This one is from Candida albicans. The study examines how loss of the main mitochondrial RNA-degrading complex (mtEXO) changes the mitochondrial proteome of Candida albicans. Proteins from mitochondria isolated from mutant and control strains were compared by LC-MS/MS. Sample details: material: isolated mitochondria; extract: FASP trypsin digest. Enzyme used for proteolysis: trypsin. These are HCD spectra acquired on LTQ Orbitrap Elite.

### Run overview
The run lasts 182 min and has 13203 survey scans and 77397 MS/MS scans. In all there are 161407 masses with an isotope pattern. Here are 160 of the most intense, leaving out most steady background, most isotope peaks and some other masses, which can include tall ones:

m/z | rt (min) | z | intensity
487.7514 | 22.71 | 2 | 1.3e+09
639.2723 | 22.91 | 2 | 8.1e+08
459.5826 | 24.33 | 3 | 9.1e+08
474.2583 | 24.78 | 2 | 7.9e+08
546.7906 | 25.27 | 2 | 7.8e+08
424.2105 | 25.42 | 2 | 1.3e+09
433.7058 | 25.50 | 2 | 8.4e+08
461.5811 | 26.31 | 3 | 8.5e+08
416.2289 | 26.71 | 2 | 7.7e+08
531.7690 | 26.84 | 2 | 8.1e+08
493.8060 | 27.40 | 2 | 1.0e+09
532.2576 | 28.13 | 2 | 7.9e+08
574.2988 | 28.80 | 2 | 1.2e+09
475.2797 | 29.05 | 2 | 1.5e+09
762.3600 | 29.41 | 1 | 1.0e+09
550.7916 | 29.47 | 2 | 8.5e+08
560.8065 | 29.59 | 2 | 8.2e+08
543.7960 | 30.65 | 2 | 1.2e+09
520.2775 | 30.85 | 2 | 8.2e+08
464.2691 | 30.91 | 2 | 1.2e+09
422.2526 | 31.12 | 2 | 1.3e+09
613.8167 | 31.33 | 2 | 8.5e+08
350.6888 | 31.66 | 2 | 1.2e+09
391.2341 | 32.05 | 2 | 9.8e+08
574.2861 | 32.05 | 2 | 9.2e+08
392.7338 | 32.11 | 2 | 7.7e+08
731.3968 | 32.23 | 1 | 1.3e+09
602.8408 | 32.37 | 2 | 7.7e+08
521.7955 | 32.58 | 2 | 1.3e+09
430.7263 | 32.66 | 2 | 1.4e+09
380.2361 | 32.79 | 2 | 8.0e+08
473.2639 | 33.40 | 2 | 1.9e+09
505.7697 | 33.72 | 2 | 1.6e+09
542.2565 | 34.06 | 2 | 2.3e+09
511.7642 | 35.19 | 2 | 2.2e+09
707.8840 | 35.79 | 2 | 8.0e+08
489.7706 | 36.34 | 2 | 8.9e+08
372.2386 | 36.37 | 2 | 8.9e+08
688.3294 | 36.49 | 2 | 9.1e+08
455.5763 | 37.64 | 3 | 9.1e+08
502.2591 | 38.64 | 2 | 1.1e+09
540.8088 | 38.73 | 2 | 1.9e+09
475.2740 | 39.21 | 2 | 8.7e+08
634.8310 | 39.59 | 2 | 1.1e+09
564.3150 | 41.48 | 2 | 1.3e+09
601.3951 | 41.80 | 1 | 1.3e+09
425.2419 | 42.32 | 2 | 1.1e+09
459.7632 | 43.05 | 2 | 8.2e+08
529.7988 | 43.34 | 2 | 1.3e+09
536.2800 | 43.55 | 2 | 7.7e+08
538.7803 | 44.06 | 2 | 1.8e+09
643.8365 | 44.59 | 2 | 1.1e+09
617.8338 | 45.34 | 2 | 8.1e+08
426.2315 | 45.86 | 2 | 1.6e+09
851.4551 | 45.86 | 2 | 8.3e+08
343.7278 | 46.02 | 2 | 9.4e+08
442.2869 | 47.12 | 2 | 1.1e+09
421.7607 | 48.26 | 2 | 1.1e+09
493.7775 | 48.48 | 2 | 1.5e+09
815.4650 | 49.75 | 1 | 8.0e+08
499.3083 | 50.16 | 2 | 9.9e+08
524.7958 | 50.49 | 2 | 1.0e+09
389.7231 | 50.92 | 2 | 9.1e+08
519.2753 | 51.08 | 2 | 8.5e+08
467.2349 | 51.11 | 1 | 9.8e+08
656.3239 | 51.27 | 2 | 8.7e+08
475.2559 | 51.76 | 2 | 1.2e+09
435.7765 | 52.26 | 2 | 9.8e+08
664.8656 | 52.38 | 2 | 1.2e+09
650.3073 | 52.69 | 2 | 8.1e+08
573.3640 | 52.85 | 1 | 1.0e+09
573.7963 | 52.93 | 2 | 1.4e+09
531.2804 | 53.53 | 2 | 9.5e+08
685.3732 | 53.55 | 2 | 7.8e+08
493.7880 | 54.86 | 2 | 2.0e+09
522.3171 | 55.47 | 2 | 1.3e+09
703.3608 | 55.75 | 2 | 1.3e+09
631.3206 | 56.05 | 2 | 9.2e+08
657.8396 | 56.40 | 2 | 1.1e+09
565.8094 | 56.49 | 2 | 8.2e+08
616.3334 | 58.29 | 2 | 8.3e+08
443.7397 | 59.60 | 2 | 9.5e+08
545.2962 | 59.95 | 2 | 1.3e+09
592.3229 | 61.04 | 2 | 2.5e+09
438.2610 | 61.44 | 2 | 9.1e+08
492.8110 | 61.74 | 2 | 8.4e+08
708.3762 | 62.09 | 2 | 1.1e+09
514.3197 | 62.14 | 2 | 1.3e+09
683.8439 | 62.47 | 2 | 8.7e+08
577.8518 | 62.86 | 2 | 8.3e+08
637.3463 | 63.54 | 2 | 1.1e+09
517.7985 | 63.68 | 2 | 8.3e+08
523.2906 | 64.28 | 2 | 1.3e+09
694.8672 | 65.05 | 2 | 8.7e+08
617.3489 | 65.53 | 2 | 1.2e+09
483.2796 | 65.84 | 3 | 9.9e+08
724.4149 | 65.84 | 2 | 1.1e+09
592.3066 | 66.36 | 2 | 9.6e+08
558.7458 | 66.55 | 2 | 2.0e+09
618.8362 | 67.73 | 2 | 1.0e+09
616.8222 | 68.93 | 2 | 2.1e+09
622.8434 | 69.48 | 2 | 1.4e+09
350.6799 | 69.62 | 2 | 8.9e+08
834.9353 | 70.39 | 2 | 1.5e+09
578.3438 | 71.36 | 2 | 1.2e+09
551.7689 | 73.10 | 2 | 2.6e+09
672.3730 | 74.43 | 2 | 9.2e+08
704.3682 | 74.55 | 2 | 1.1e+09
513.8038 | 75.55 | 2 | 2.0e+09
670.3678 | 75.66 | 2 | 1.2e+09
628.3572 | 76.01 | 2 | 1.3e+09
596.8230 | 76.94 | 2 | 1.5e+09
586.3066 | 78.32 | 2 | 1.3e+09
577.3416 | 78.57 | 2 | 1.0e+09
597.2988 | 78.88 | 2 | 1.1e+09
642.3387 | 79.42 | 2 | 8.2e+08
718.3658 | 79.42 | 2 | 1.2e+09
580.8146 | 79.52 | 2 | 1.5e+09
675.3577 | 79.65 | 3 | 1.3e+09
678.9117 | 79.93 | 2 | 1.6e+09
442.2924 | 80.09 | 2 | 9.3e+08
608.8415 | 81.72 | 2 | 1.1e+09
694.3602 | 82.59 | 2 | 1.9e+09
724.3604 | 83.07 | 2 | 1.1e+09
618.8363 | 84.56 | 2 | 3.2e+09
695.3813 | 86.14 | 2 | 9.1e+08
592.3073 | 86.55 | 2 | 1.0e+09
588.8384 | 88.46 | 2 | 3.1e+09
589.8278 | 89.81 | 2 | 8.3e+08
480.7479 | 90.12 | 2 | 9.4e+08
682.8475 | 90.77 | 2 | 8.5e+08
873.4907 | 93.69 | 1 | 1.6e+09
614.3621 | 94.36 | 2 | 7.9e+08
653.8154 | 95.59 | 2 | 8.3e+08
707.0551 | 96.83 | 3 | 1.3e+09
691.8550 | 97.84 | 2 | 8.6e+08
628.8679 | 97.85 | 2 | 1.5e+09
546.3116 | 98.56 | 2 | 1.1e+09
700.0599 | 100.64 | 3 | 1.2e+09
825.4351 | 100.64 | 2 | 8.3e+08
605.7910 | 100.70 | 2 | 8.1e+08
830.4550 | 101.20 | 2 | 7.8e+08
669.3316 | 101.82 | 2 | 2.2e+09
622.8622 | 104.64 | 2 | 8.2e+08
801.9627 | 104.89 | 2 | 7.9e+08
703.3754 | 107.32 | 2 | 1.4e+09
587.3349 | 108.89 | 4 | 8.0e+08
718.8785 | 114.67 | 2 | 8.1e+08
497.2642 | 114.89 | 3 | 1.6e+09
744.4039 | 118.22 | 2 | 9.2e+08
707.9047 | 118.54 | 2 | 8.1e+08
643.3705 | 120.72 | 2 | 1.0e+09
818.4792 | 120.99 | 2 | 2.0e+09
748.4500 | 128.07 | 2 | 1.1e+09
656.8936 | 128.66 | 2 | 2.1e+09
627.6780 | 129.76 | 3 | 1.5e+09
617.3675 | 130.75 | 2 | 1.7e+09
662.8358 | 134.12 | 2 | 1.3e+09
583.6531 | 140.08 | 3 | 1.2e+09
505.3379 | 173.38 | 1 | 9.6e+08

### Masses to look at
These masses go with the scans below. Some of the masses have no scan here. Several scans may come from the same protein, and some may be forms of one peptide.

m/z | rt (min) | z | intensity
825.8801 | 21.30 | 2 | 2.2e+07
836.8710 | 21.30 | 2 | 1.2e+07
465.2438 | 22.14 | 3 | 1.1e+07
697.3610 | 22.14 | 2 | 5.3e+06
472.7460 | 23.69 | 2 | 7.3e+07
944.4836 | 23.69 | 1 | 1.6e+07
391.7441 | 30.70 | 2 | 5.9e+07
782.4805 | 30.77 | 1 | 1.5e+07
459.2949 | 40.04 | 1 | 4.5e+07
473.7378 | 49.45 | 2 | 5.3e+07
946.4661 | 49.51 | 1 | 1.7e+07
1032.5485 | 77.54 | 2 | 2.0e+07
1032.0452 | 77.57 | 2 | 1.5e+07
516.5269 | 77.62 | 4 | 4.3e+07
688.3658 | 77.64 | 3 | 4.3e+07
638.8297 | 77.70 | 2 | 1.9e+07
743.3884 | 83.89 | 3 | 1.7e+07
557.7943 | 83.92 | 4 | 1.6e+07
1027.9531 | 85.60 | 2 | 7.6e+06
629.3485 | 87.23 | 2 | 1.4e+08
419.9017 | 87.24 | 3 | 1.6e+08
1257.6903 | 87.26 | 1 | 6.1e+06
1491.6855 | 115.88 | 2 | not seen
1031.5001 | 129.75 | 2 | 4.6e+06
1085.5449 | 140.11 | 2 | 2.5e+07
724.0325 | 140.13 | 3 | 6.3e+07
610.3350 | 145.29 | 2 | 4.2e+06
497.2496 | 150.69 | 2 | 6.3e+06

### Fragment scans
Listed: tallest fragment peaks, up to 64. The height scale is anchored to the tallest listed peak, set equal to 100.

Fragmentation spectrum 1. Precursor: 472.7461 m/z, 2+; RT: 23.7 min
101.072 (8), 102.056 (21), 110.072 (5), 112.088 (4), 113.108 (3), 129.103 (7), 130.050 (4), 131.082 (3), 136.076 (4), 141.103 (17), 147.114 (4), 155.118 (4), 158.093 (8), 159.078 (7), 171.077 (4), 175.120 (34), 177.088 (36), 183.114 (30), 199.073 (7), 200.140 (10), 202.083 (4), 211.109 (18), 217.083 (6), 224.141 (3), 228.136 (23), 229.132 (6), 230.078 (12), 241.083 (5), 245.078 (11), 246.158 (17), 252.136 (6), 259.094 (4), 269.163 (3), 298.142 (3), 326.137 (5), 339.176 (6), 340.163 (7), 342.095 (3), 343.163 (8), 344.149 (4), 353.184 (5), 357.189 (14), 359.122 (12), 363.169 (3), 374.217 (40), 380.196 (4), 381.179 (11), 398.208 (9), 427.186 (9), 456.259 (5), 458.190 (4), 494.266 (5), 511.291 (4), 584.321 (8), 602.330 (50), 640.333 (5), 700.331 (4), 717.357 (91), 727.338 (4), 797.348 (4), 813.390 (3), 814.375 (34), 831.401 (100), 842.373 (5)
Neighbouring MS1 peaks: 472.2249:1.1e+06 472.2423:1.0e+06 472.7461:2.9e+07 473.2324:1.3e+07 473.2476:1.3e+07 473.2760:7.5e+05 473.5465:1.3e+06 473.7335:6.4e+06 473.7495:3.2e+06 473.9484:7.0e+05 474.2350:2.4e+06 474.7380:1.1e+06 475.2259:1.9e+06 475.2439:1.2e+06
What it could be:
1. INDEVQAR, 0.99
From: Uncharacterized protein (CAALFM_C207910CA, A0A1D8PI02)
Fragment annotation: Imm-Q 101.072 | Imm-E 102.056 | Imm-R-NH3 112.088 | y1-NH3 158.093 | y1 175.120 | a2 200.140 | int(ND-CO) 202.083 | b2-NH3 211.109 | int(DE-CO) 217.083 | b2 228.136 | y2-NH3 229.132 | int(ND) 230.078 | int(DE) 245.078 | y2 246.158 | b3-NH3 326.137 | b3 343.163 | int(DEV) 344.149 | y3-NH3 357.189 | int(NDE) 359.122 | y3 374.217 | y4-NH3 456.259 | int(NDEV) 458.190 | y5-H2O 584.321 | y5 602.330 | y6-NH3 700.331 | y6 717.357 | y7-H2O 813.390 | y7-NH3 814.375 | y7 831.401

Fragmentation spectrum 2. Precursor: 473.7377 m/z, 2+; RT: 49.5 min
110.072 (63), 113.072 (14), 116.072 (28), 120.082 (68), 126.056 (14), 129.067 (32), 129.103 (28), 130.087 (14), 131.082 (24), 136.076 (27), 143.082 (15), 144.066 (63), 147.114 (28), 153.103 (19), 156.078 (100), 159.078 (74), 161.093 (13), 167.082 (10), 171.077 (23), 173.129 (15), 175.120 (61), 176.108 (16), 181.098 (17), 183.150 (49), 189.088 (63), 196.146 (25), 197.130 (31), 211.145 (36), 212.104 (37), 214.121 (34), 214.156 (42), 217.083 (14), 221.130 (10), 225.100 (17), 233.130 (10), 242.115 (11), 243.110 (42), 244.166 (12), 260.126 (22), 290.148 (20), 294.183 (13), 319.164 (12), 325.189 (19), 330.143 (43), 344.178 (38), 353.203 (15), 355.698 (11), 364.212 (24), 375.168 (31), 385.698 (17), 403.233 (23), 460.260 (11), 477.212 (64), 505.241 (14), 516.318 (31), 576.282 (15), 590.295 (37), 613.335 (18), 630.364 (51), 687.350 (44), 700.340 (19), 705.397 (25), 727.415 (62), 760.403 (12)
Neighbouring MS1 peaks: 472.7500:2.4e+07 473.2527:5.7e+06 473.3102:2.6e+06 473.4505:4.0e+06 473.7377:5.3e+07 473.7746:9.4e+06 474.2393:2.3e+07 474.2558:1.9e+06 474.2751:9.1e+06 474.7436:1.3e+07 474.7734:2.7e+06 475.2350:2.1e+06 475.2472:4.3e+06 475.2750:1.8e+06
What it could be:
1. TGTPLFSSH, 0.99
From: Fructose-bisphosphate aldolase (FBA1, Q9URB4)
Fragment annotation: Imm-H 110.072 | Imm-F 120.082 | a2 131.082 | y1 156.078 | b2 159.078 | y2-H2O 225.100 | b3-H2O 242.115 | y2 243.110 | b3 260.126 | y3 330.143 | y6 2+ 344.178 | y7-H2O 2+ 385.698 | y4 477.212 | y5 590.295 | y6 687.350

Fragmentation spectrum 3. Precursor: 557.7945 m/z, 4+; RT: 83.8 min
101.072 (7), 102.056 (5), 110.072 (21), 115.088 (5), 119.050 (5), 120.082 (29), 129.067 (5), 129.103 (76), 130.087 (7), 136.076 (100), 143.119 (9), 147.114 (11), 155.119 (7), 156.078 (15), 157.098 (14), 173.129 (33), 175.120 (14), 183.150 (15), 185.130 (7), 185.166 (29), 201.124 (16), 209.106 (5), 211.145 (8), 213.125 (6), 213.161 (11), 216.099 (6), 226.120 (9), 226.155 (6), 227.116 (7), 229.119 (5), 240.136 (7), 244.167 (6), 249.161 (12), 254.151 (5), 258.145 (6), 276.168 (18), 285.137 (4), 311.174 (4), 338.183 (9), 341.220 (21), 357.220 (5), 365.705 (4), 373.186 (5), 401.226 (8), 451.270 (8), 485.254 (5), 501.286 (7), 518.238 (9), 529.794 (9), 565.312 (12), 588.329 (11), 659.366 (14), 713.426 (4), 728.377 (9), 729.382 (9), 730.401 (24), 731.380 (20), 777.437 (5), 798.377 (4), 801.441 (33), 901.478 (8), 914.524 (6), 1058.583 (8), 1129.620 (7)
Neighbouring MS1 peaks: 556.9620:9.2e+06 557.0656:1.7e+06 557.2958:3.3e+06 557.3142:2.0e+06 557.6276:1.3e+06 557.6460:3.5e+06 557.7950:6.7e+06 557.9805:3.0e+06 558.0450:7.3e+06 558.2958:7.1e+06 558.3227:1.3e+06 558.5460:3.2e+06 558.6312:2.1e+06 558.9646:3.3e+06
What it could be:
1. GVDNKDQAASIAGSIAAAHYIR, 0.99
From: Fructose-bisphosphate aldolase (FBA1, Q9URB4)
Fragment annotation: Imm-Q 101.072 | Imm-H 110.072 | int(AG) 129.067 | a2 129.103 | Imm-Y 136.076 | b2 157.098 | int(SI-CO) 173.129 | y1 175.120 | int(IA) 185.130 | int(SI) 201.124 | int(AH) 209.106 | int(AGS) 216.099 | int(GSI-H2O) 240.136 | int(GSI) 258.145 | y6 2+ 365.705 | y7 2+ 401.226 | y3 451.270 | int(AHYI) 485.254 | y9 2+ 501.286 | y10 2+ 529.794 | y11 2+ 565.312 | y4 588.329 | y5 659.366 | y6 730.401 | y7 801.441 | y8 914.524 | y10 1058.583 | y11 1129.620

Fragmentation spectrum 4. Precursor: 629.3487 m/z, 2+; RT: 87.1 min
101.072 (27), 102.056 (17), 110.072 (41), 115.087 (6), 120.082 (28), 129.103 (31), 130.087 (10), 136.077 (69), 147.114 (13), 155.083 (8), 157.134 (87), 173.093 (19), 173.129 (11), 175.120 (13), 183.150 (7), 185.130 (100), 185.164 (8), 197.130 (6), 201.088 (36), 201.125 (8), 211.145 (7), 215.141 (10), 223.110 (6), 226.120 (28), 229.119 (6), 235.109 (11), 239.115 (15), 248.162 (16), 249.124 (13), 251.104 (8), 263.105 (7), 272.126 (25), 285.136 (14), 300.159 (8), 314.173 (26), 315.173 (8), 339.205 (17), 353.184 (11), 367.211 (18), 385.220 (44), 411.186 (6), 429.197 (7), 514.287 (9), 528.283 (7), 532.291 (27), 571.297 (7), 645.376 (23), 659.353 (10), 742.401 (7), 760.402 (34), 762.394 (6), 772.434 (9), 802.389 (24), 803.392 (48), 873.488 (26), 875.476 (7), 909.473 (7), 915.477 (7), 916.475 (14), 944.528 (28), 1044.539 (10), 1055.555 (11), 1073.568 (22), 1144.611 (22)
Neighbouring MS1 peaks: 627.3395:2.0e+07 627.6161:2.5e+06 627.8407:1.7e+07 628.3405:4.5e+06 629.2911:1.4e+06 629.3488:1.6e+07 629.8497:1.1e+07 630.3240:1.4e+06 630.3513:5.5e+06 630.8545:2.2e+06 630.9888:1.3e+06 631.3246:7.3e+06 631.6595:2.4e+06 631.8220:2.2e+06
What it could be:
1. IAEALDIFHTK, 0.99
From: Fructose-bisphosphate aldolase (FBA1, Q9URB4)
Fragment annotation: Imm-E 102.056 | Imm-H 110.072 | Imm-F 120.082 | y1-H2O 129.103 | y1-NH3 130.087 | y1 147.114 | a2 157.134 | int(AE-CO) 173.093 | b2 185.130 | int(AE) 201.088 | int(LD-CO) 201.125 | int(LD) 229.119 | int(HT) 239.115 | y2 248.162 | int(AEA) 272.126 | int(FH) 285.136 | int(ALD) 300.159 | b3 314.173 | y3-H2O 367.211 | y3 385.220 | int(EALD) 429.197 | y9-H2O 2+ 528.283 | y4 532.291 | y5 645.376 | y6 760.402 | y8 944.528 | y9-H2O 1055.555 | y9 1073.568 | y10 1144.611

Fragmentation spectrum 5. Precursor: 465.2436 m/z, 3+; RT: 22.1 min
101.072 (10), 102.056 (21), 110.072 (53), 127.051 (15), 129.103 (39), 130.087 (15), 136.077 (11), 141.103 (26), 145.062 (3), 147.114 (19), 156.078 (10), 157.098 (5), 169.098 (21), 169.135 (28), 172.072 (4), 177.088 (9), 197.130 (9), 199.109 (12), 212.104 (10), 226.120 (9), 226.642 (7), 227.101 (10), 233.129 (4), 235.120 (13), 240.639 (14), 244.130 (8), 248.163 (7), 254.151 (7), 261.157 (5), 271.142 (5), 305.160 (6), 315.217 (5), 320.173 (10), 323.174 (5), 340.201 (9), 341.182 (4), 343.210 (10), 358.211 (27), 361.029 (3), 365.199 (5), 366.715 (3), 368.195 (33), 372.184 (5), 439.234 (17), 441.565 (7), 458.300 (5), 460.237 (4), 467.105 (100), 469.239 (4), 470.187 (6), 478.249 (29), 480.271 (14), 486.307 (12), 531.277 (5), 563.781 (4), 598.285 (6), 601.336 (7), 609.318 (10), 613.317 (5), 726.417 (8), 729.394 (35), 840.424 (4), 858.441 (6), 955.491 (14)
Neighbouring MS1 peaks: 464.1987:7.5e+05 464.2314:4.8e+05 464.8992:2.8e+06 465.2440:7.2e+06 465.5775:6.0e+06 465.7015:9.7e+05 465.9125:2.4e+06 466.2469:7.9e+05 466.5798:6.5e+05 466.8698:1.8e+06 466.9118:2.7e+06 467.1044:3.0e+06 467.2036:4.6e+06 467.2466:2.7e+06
What it could be:
1. APVGNPEGADKPNK, 0.99
From: Fructose-bisphosphate aldolase (FBA1, Q9URB4)
Fragment annotation: Imm-E 102.056 | y1-H2O 129.103 | y1-NH3 130.087 | a2 141.103 | y1 147.114 | b2 169.098 | y2-NH3 244.130 | int(PVG) 254.151 | y2 261.157 | int(VGN) 271.142 | y3-H2O 340.201 | y3-NH3 341.182 | y3 358.211 | y7 2+ 365.199 | int(PVGN) 368.195 | b5 439.234 | y13 3+ 441.565 | y9-H2O 2+ 469.239 | y9 2+ 478.249 | y4 486.307 | y11 2+ 563.781 | int(PEGADK) 598.285 | y5 601.336 | y12 2+ 613.317 | y7 729.394 | y8-H2O 840.424 | y8 858.441 | y9 955.491

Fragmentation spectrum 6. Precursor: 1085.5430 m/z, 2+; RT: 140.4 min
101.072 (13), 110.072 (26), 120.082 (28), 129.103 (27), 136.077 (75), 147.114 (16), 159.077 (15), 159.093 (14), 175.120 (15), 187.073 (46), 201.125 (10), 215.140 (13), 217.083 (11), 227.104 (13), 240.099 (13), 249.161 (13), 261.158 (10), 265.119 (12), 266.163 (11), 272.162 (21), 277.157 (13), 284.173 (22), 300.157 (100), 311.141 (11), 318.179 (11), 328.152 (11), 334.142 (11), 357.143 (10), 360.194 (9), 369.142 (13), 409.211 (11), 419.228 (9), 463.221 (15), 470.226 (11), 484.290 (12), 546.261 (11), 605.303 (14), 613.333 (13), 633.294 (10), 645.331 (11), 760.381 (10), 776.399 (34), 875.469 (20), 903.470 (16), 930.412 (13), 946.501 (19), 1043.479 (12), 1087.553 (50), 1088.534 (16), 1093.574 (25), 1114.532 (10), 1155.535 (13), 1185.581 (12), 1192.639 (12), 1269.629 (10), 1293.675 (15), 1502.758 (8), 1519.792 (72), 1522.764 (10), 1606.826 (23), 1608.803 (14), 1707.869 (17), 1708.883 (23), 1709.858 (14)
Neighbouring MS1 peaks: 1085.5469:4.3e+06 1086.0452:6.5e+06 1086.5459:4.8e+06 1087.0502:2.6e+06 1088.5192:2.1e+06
What it could be:
1. DALYTSPETVFAVYESLHK, 0.99
From: Fructose-bisphosphate aldolase (FBA1, Q9URB4)
Fragment annotation: Imm-H 110.072 | Imm-F 120.082 | y1-H2O 129.103 | Imm-Y 136.077 | y1 147.114 | a2 159.077 | b2 187.073 | int(TV) 201.125 | int(ES) 217.083 | int(PE) 227.104 | int(LY-CO) 249.161 | int(YT) 265.119 | y2-H2O 266.163 | a3 272.162 | int(LY) 277.157 | y2 284.173 | b3 300.157 | int(PET) 328.152 | b4 463.221 | y4 484.290 | b5-H2O 546.261 | y5 613.333 | b6-H2O 633.294 | int(PETVFA) 645.331 | y6 776.399 | y7 875.469 | y8 946.501 | y9 1093.574 | y10 1192.639 | y13-NH3 1502.758 | y13 1519.792 | y14 1606.826 | y15 1707.869 | y15 iso1 1708.883

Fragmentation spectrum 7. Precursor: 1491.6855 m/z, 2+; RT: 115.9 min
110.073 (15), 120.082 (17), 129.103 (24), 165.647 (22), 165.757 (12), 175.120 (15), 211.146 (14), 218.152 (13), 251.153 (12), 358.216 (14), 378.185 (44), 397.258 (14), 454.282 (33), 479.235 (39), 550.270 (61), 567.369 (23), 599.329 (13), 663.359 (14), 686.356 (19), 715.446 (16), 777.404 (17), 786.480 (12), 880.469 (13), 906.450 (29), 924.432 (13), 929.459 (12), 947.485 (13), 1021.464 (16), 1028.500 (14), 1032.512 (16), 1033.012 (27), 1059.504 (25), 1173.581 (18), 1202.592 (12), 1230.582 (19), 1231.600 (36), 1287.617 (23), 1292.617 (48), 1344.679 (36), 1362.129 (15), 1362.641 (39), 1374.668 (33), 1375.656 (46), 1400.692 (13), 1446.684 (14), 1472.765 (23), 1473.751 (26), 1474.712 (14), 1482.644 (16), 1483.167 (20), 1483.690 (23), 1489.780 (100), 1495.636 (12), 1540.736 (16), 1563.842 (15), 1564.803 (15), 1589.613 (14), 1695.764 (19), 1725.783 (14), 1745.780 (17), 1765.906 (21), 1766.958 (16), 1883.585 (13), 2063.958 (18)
What it could be:
1. TGTPLFSSHMLDLSEETDDENIATC(cam)AK, 0.99
From: Fructose-bisphosphate aldolase (FBA1, Q9URB4)
Fragment annotation: Imm-H 110.073 | Imm-F 120.082 | y1-H2O 129.103 | y2 218.152 | int(PLF) 358.216 | y3 378.185 | y4 479.235 | y5 550.270 | b6-H2O 599.329 | y6 663.359 | b7-H2O 686.356 | y7 777.404 | y8 906.450 | y9 1021.464 | b10 1059.504 | b12 1287.617 | y24 2+ 1362.129 | y24 2+ iso1 1362.641 | b13 1400.692 | precursor-NH3 2+ 1483.167 | y13 1495.636 | y15 1695.764

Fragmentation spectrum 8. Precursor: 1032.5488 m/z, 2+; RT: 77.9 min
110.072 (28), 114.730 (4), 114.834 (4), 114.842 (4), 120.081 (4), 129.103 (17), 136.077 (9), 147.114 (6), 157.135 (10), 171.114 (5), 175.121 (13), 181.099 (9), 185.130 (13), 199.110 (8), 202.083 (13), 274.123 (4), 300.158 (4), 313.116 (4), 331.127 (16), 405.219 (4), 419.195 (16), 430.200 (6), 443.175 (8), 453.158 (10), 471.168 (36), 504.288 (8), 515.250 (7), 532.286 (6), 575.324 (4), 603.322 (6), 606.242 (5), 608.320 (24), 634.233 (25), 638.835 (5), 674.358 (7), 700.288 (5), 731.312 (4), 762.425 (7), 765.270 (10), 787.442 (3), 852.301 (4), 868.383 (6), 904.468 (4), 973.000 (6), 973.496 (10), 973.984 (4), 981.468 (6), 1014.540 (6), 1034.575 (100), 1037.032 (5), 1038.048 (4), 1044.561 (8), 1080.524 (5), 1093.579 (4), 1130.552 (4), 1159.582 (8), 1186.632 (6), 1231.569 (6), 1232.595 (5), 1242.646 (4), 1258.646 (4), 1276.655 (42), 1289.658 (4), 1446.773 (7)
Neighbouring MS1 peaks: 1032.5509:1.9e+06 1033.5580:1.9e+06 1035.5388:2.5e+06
What it could be:
1. AIAPTYGIPVVLHTDHC(cam)AK as its M+1 isotope, 0.99
From: Fructose-bisphosphate aldolase (FBA1, Q9URB4)
Fragment annotation: Imm-H 110.072 | y1-H2O 129.103 | Imm-Y 136.077 | y1 147.114 | a2 157.135 | b2 185.130 | int(PTYG) 419.195 | y4 515.250 | y11 2+ 638.835 | b7 674.358 | y6 731.312 | b8 787.442 | y7 868.383 | y16 2+ 904.468 | y8 981.468 | y9 1080.524 | y11-H2O 1258.646 | y11 1276.655 | y13 1446.773

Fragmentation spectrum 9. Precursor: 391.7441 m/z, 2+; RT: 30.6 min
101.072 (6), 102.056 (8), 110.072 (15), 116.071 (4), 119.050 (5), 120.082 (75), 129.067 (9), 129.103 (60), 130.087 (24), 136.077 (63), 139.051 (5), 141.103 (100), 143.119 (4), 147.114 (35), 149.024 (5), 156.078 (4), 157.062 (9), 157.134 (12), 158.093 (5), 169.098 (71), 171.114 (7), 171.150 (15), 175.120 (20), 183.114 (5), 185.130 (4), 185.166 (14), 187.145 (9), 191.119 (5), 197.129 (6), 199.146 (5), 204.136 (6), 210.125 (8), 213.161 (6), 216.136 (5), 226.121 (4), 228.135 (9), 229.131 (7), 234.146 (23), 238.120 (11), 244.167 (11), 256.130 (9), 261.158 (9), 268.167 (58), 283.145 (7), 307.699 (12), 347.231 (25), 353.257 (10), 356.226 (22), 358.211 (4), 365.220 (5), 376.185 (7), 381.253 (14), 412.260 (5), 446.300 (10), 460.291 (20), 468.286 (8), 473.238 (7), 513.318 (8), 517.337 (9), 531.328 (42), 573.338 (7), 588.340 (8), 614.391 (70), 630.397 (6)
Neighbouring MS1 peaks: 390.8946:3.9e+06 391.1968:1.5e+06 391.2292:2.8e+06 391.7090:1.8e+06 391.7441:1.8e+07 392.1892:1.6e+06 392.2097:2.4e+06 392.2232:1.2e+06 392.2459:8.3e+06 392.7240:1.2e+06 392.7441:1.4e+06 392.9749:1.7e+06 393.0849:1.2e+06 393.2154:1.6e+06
What it could be:
1. APPAVLSK, 0.99
From: Fructose-bisphosphate aldolase (FBA1, Q9URB4)
Fragment annotation: y1-H2O 129.103 | y1-NH3 130.087 | a2 141.103 | int(AV-CO) 143.119 | y1 147.114 | b2 169.098 | int(AV) 171.114 | int(VL-CO) 185.166 | int(VL) 213.161 | y2-H2O 216.136 | y2 234.146 | int(PAV) 268.167 | y6 2+ 307.699 | y3 347.231 | y7 2+ 356.226 | int(PPAV) 365.220 | int(PAVL) 381.253 | y4 446.300 | int(PAVLS) 468.286 | y5 517.337 | b6-H2O 531.328 | y6 614.391

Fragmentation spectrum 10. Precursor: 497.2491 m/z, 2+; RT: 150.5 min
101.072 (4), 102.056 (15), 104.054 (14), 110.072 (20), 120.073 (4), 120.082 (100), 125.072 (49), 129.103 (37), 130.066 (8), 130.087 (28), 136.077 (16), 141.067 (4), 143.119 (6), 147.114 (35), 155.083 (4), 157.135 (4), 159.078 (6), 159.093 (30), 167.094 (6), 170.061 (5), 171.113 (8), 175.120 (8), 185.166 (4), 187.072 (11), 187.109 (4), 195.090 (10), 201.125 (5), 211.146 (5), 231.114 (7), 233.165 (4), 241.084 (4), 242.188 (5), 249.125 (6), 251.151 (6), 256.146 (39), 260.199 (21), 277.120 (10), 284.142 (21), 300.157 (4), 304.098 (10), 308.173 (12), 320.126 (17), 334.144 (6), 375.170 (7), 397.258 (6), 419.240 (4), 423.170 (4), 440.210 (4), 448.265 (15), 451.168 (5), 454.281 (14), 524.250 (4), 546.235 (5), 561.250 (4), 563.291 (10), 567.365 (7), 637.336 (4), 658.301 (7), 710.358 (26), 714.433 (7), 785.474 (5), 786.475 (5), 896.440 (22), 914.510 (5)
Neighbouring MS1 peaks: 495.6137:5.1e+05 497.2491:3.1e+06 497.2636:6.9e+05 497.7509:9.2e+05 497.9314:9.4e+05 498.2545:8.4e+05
What it could be:
1. PWFDGMLK, 0.99
From: Fructose-bisphosphate aldolase (FBA1, Q9URB4)
Fragment annotation: Imm-M 104.054 | Imm-F 120.082 | y1-H2O 129.103 | y1-NH3 130.087 | y1 147.114 | Imm-W 159.093 | y2-H2O 242.188 | a2 256.146 | y2 260.199 | b2 284.142 | int(DGM) 304.098 | int(FDG) 320.126 | y7-NH3 2+ 440.210 | y4 448.265 | int(FDGM) 451.168 | b4 546.235 | y5 563.291 | y6 710.358 | y7 896.440

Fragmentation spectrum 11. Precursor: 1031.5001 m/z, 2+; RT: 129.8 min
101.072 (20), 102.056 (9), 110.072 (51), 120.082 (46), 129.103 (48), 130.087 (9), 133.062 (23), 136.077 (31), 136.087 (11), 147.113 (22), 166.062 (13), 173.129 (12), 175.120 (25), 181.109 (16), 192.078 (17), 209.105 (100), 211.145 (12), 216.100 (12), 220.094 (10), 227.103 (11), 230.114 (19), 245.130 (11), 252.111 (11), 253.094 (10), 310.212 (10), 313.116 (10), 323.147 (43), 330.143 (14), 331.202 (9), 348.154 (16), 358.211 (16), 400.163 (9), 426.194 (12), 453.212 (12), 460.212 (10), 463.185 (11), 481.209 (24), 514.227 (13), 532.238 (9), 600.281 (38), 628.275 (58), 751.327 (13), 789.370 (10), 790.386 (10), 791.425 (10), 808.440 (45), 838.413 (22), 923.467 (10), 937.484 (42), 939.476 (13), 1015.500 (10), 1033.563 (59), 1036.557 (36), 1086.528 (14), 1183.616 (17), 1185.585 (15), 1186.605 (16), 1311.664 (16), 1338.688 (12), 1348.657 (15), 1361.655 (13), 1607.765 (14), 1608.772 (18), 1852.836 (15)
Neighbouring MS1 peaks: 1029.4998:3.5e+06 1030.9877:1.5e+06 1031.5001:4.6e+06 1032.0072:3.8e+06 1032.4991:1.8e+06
What it could be: unassigned

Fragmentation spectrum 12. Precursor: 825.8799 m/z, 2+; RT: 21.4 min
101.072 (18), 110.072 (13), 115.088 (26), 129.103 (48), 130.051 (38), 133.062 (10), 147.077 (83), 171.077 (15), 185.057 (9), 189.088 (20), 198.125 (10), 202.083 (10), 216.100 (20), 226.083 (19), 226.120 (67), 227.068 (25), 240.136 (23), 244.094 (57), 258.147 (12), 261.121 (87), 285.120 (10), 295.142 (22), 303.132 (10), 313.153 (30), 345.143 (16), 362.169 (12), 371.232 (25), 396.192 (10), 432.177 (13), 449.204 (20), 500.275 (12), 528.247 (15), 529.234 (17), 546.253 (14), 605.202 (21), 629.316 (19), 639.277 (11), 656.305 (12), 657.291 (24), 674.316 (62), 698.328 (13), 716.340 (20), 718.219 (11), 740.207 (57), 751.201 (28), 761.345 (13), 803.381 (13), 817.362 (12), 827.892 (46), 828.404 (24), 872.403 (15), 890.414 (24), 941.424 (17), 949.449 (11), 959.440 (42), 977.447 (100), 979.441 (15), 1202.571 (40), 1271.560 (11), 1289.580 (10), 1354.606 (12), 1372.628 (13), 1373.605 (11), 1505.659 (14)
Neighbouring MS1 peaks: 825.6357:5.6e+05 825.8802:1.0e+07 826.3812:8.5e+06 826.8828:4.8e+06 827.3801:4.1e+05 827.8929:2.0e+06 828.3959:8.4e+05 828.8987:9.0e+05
What it could be:
1. KEIEESSSSPQSTNQ, 0.99
From: Uncharacterized protein (CAALFM_C207910CA, A0A1D8PI02)
Fragment annotation: Imm-Q 101.072 | y1-NH3 130.051 | y1 147.077 | int(ST-H2O) 171.077 | int(ST) 189.088 | int(PQ-CO) 198.125 | int(QS) 216.100 | int(PQ) 226.120 | b2-H2O 240.136 | y2-NH3 244.094 | b2 258.147 | y2 261.121 | int(STN-H2O) 285.120 | int(SPQ-H2O) 295.142 | int(STN) 303.132 | int(SPQ) 313.153 | y3-NH3 345.143 | y3 362.169 | b3 371.232 | y4-NH3 432.177 | y4 449.204 | b4 500.275 | int(PQSTN) 528.247 | b10-NH3 2+ 529.234 | b5 629.316 | y6-H2O 656.305 | y6-NH3 657.291 | y6 674.316 | b6 716.340 | y7 761.345 | b7 803.381 | precursor-NH3 2+ 817.362 | b8-H2O 872.403 | b8 890.414 | a9 949.449 | b9-H2O 959.440 | b9 977.447 | b11 1202.571 | b12 1289.580 | b13-H2O 1372.628 | b13-NH3 1373.605

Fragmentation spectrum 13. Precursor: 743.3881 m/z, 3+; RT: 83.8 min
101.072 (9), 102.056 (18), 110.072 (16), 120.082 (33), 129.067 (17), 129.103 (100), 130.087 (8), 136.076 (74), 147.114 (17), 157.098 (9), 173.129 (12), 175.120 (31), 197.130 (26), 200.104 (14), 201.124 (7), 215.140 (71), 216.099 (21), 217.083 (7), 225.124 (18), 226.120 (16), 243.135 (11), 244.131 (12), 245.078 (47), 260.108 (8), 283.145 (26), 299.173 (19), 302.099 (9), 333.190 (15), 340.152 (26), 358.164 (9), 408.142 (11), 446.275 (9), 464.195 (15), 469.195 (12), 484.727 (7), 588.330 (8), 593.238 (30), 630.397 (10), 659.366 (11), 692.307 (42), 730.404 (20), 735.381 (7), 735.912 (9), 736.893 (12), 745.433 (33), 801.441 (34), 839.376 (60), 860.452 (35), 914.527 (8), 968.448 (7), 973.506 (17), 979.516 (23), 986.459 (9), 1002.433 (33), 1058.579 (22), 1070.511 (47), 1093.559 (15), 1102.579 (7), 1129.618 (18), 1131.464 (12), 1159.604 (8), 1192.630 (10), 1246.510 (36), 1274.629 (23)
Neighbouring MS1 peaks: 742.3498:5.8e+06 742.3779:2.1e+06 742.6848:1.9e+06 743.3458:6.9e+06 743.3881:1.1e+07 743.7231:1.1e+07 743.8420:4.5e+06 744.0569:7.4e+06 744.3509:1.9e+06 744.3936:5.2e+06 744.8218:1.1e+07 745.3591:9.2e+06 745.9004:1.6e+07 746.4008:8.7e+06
Same neutral mass as scan 3, at another charge and at about the same time. Shared peaks include that scan's y1, y4, y5, y6, y7, y8, y10 and y11.
What it could be:
1. GVDNKDQAASIAGSIAAAHYIR, 0.90
From: Fructose-bisphosphate aldolase (FBA1, Q9URB4)
Fragment annotation: Imm-Q 101.072 | Imm-H 110.072 | a2 129.103 | Imm-Y 136.076 | b2 157.098 | y1 175.120 | int(AGS) 216.099 | a3 244.131 | b10-H2O 2+ 484.727 | y4 588.330 | y5 659.366 | y6 730.404 | y7 801.441 | y8 914.527 | b10-H2O 968.448 | b10 986.459 | y10 1058.579 | y11 1129.618

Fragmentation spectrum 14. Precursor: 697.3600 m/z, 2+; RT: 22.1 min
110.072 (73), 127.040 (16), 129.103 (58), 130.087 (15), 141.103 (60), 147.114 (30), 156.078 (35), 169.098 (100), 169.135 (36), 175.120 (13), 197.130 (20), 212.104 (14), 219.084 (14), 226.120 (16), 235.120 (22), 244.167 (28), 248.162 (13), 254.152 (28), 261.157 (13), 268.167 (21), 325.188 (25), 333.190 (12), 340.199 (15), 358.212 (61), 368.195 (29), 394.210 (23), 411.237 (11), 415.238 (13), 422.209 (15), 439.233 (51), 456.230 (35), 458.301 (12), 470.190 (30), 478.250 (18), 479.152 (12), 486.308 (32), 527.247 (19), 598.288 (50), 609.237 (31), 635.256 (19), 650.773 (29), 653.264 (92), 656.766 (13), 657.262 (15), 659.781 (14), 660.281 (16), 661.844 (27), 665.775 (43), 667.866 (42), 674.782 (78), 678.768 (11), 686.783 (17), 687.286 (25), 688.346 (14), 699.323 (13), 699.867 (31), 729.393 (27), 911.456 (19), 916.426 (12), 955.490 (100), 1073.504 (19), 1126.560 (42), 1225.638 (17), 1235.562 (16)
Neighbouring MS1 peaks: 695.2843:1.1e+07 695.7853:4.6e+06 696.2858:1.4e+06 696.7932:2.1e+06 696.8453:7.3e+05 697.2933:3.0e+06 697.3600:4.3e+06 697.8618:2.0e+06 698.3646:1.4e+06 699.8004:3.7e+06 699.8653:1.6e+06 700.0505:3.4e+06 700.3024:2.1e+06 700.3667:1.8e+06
The same neutral mass as scan 5, in a different charge state and at about the same time. Recurring here: that scan's b5, y1, y2, y3, y4, y7, y9 and y9 2+.
What it could be:
1. APVGNPEGADKPNK, 0.99
From: Fructose-bisphosphate aldolase (FBA1, Q9URB4)
Fragment annotation: y1-H2O 129.103 | y1-NH3 130.087 | a2 141.103 | y1 147.114 | b2 169.098 | int(PVG) 254.152 | y2 261.157 | b3 268.167 | b4 325.188 | y3-H2O 340.199 | y3 358.212 | int(PVGN) 368.195 | a5 411.237 | b5-NH3 422.209 | b5 439.233 | int(PEGAD) 470.190 | y9 2+ 478.250 | y4 486.308 | int(PEGADK) 598.288 | y13 2+ 661.844 | y7 729.393 | y9 955.490 | y11 1126.560

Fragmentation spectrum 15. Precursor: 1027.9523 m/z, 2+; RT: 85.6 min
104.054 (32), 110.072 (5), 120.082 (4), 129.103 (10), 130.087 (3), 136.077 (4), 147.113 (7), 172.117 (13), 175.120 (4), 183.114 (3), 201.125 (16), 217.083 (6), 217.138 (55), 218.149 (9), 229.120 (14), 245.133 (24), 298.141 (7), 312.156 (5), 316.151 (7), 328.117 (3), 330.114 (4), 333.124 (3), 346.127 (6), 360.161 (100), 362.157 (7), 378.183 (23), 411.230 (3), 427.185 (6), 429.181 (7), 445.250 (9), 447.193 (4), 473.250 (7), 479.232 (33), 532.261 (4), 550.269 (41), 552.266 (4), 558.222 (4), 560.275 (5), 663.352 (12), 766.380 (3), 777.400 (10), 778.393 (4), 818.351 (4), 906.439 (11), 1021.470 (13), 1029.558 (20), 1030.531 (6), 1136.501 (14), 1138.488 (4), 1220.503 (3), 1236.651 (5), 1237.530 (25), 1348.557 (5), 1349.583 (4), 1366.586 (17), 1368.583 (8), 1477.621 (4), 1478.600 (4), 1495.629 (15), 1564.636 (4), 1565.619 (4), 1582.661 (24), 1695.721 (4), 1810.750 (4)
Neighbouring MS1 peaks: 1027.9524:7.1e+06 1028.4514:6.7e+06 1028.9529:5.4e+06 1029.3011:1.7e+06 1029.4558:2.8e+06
Relative to scan 7, this peptide measures about 927.47 Da lighter. Recurring here: scan 7's y3, y4, y5, y6, y7, y8, y9 and y13.
What it could be:
1. MLDLSEETDDENIATC(cam)AK, 0.99
From: Fructose-bisphosphate aldolase (FBA1, Q9URB4)
Fragment annotation: Imm-M 104.054 | y1-H2O 129.103 | y1-NH3 130.087 | y1 147.113 | y2-NH3 201.125 | int(SE) 217.083 | a2 217.138 | y2 218.149 | int(LD) 229.120 | b2 245.133 | int(DLS-H2O) 298.141 | int(DLS) 316.151 | int(SEE-H2O) 328.117 | int(ATC(cam)) 333.124 | int(SEE) 346.127 | b3 360.161 | y3 378.183 | a4 445.250 | b4 473.250 | y4 479.232 | y5-H2O 532.261 | y5 550.269 | b5 560.275 | y6 663.352 | y7 777.400 | b7 818.351 | y8 906.439 | y9 1021.470 | y10 1136.501 | y11-NH3 1220.503 | y11 1237.530 | y12-H2O 1348.557 | y12 1366.586 | y13-H2O 1477.621 | y13-NH3 1478.600 | y13 1495.629 | y14-H2O 1564.636 | y14-NH3 1565.619 | y14 1582.661 | y15 1695.721 | y16 1810.750

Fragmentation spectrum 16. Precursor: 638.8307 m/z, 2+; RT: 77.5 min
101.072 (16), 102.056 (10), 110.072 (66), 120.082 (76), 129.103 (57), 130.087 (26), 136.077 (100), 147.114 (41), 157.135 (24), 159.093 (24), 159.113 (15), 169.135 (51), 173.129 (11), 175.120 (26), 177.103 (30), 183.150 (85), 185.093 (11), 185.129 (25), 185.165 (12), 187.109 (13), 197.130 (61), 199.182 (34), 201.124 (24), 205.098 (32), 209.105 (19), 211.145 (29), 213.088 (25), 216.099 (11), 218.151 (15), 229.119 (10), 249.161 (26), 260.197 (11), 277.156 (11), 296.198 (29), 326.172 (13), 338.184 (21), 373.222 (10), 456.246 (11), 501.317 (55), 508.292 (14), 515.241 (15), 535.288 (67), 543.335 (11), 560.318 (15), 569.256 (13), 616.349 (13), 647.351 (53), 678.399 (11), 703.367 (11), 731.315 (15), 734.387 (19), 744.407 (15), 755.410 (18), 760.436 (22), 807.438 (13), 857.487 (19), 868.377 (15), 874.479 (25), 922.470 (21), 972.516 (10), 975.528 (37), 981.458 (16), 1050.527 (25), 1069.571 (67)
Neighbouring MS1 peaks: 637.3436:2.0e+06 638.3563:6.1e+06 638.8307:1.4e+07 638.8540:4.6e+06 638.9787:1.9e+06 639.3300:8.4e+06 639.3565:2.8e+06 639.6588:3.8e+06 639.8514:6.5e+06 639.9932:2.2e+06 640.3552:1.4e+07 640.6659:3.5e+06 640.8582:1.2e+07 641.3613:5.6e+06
What it could be:
1. PVVLHTDHC(cam)AK, 0.99
From: Fructose-bisphosphate aldolase (FBA1, Q9URB4)
Fragment annotation: Imm-H 110.072 | y1-H2O 129.103 | y1-NH3 130.087 | y1 147.114 | a2 169.135 | b2 197.130 | y2-NH3 201.124 | y2 218.151 | b3 296.198 | y4 515.241 | y6 731.315 | b7-H2O 744.407 | y7 868.377 | y8 981.458

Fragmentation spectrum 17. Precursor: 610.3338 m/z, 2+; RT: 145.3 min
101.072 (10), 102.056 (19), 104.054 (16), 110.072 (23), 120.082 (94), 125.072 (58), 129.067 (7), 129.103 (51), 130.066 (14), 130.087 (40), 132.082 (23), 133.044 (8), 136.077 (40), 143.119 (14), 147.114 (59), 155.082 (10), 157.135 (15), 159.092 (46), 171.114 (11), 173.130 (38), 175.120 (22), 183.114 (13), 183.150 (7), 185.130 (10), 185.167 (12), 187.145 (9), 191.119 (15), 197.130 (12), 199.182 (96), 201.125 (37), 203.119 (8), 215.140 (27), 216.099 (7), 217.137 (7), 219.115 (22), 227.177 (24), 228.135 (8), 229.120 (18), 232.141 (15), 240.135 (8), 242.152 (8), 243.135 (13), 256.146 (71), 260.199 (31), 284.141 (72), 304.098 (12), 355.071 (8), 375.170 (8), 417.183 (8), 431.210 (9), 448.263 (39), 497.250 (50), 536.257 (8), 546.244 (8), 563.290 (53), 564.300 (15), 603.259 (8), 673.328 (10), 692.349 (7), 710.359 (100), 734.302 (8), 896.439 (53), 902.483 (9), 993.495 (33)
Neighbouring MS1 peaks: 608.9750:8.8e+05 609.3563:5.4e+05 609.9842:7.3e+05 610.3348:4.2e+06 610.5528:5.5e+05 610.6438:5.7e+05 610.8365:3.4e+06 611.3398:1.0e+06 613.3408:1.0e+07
Against scan 10, the neutral mass is about 226.17 Da heavier. Shared peaks include scan 10's y1, y2, y4, y5, y6 and y7.
What it could be:
1. LLPWFDGMLK, 0.99
From: Fructose-bisphosphate aldolase (FBA1, Q9URB4)
Fragment annotation: Imm-M 104.054 | Imm-F 120.082 | y1-H2O 129.103 | y1-NH3 130.087 | y1 147.114 | Imm-W 159.092 | a2 199.182 | b2 227.177 | int(PW-CO) 256.146 | y2 260.199 | int(PW) 284.141 | int(DGM) 304.098 | int(DGML) 417.183 | int(PWF) 431.210 | y4 448.263 | y8 2+ 497.250 | y5 563.290 | int(PWFDG) 603.259 | y6-H2O 692.349 | y6 710.359 | int(PWFDGM) 734.302 | y7 896.439 | y8 993.495

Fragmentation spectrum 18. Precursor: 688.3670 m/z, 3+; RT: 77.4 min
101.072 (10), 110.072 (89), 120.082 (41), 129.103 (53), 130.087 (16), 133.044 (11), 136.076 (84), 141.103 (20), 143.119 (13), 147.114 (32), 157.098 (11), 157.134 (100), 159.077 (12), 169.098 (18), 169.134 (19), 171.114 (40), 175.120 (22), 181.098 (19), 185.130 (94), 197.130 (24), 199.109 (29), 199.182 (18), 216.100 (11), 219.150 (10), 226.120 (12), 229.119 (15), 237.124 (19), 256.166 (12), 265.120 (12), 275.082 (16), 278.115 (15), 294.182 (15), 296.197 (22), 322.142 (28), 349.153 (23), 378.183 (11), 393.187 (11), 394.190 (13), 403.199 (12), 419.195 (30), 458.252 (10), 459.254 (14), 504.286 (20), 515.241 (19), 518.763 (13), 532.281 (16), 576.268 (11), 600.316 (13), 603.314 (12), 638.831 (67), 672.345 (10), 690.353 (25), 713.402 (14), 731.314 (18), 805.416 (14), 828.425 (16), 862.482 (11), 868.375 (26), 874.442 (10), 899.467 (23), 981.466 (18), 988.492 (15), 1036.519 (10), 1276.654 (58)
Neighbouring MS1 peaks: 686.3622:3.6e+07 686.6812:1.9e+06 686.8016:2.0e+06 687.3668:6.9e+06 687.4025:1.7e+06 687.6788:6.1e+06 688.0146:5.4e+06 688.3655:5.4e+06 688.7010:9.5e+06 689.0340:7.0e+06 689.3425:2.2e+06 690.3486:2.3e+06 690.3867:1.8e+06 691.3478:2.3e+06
Relative to scan 16, this peptide measures about 786.43 Da heavier. Shared peaks include that scan's y1, y4, y6, y7 and y8.
What it could be:
1. AIAPTYGIPVVLHTDHC(cam)AK, 0.99
From: Fructose-bisphosphate aldolase (FBA1, Q9URB4)
Fragment annotation: Imm-H 110.072 | y1-H2O 129.103 | y1-NH3 130.087 | Imm-C(cam) 133.044 | Imm-Y 136.076 | int(AP-CO) 141.103 | int(GI-CO) 143.119 | y1 147.114 | a2 157.134 | int(AP) 169.098 | int(PV-CO) 169.134 | int(GI) 171.114 | int(PT-H2O) 181.098 | b2 185.130 | int(PV) 197.130 | int(PT) 199.109 | int(TY-CO) 237.124 | b3 256.166 | int(TY) 265.120 | int(PVV) 296.197 | int(TYG) 322.142 | y3 378.183 | int(PTYG) 419.195 | y4 515.241 | int(PTYGI) 532.281 | y16 3+ 603.314 | y11 2+ 638.831 | y6 731.314 | y14 2+ 805.416 | y7 868.375 | y8 981.466 | y11 1276.654

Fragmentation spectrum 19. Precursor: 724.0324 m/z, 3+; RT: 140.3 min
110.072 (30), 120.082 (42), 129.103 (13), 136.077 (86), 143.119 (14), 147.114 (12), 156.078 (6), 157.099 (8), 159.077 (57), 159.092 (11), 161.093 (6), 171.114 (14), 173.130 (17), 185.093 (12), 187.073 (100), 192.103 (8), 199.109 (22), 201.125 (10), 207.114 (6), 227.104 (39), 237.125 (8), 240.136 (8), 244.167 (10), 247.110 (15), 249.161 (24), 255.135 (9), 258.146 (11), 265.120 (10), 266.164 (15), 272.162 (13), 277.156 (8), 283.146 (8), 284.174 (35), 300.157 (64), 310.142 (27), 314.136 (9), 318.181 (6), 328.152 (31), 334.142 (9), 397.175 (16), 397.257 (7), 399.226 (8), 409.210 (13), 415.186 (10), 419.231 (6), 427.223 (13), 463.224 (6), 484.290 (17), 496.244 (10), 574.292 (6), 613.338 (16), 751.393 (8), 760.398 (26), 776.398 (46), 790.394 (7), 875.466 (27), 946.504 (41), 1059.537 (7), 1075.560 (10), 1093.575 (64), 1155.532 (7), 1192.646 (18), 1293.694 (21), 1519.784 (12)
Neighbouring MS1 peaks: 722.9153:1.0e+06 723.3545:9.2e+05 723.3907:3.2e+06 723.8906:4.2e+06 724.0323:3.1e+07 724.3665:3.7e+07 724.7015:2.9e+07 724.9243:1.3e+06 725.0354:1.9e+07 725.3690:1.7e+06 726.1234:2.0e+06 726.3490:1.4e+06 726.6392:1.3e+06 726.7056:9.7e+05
The same neutral mass as scan 6, at another charge and at about the same time. Shared peaks include scan 6's y4, y5, y6, y7, y8, y9, y10 and y13.
What it could be:
1. DALYTSPETVFAVYESLHK, 0.99
From: Fructose-bisphosphate aldolase (FBA1, Q9URB4)
Fragment annotation: Imm-H 110.072 | Imm-F 120.082 | y1-H2O 129.103 | Imm-Y 136.077 | int(AV-CO) 143.119 | y1 147.114 | int(SP-CO) 157.099 | a2 159.077 | int(AV) 171.114 | int(TV-CO) 173.130 | int(SP) 185.093 | b2 187.073 | int(PE-CO) 199.109 | int(TV) 201.125 | int(PE) 227.104 | int(YT-CO) 237.125 | int(YT-H2O) 247.110 | int(LY-CO) 249.161 | int(YT) 265.120 | y2-H2O 266.164 | a3 272.162 | int(LY) 277.156 | y2 284.174 | b3 300.157 | int(PET-H2O) 310.142 | int(SPE) 314.136 | int(VFA) 318.181 | int(PET) 328.152 | y3 397.257 | int(TSPE) 415.186 | int(TVFA) 419.231 | int(PETV) 427.223 | b4 463.224 | y4 484.290 | int(PETVF) 574.292 | y5 613.338 | y13-H2O 2+ 751.393 | y13 2+ 760.398 | y6 776.398 | y7 875.466 | y8 946.504 | y9-H2O 1075.560 | y9 1093.575 | y10 1192.646 | y11 1293.694 | y13 1519.784

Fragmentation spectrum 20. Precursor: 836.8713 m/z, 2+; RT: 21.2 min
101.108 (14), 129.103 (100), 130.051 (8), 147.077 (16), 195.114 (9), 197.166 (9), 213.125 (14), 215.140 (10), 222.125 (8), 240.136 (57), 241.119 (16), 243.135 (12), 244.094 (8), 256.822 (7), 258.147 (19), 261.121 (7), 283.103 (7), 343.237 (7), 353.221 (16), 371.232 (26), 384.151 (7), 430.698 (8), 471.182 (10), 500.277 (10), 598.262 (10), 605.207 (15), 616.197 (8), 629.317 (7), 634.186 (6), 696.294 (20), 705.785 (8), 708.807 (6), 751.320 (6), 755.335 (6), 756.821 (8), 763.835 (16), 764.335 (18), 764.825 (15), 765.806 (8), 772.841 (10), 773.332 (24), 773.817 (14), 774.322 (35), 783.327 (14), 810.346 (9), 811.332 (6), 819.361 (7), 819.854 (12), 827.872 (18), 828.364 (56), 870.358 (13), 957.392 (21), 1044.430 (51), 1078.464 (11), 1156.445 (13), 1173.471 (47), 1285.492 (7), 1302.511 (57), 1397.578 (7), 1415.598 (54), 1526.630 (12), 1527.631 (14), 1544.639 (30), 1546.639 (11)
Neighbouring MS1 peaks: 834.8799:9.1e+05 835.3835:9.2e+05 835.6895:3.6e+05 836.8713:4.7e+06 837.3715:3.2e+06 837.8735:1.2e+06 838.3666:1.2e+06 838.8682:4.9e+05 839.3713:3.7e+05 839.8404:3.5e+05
What it could be: unassigned

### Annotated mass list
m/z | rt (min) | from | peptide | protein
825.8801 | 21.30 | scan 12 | KEIEESSSSPQSTNQ | Uncharacterized protein (A0A1D8PI02)
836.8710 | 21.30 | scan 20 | unknown | -
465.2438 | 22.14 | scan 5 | APVGNPEGADKPNK | FBA1
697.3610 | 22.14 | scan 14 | APVGNPEGADKPNK | FBA1
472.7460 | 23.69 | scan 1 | INDEVQAR | Uncharacterized protein (A0A1D8PI02)
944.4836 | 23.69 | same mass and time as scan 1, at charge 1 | INDEVQAR | Uncharacterized protein (A0A1D8PI02)
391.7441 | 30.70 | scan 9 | APPAVLSK | FBA1
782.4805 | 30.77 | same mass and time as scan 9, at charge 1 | APPAVLSK | FBA1
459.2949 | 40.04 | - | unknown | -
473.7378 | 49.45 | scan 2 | TGTPLFSSH | FBA1
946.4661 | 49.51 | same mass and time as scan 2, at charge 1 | TGTPLFSSH | FBA1
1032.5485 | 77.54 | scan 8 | AIAPTYGIPVVLHTDHC(cam)AK as its M+1 isotope | FBA1
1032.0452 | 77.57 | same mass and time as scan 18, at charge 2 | AIAPTYGIPVVLHTDHC(cam)AK | FBA1
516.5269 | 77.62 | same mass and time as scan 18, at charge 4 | AIAPTYGIPVVLHTDHC(cam)AK | FBA1
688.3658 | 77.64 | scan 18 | AIAPTYGIPVVLHTDHC(cam)AK | FBA1
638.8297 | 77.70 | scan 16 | PVVLHTDHC(cam)AK | FBA1
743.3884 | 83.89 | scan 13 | GVDNKDQAASIAGSIAAAHYIR | FBA1
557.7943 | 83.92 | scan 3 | GVDNKDQAASIAGSIAAAHYIR | FBA1
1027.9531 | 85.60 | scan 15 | MLDLSEETDDENIATC(cam)AK | FBA1
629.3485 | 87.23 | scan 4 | IAEALDIFHTK | FBA1
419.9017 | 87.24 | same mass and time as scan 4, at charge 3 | IAEALDIFHTK | FBA1
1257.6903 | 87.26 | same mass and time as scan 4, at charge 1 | IAEALDIFHTK | FBA1
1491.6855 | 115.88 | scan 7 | TGTPLFSSHMLDLSEETDDENIATC(cam)AK | FBA1
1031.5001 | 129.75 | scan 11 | unknown | -
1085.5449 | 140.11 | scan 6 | DALYTSPETVFAVYESLHK | FBA1
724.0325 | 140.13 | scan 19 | DALYTSPETVFAVYESLHK | FBA1
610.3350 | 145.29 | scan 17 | LLPWFDGMLK | FBA1
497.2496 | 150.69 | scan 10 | PWFDGMLK | FBA1

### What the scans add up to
- Scans 1 and 12: 2 peptides of Uncharacterized protein (CAALFM_C207910CA, A0A1D8PI02). These scans cover residues 36-58 of its 58 residues.
- Scans 2, 3, 4, 5, 6, 7, 8, 9, 10, 13, 14, 15, 16, 17, 18 and 19: 12 peptides of Fructose-bisphosphate aldolase (FBA1, Q9URB4). These scans cover residues 2-9, 73-113, 115-124, 133-159, 193-211, 313-326 and 346-356 of its 359 residues.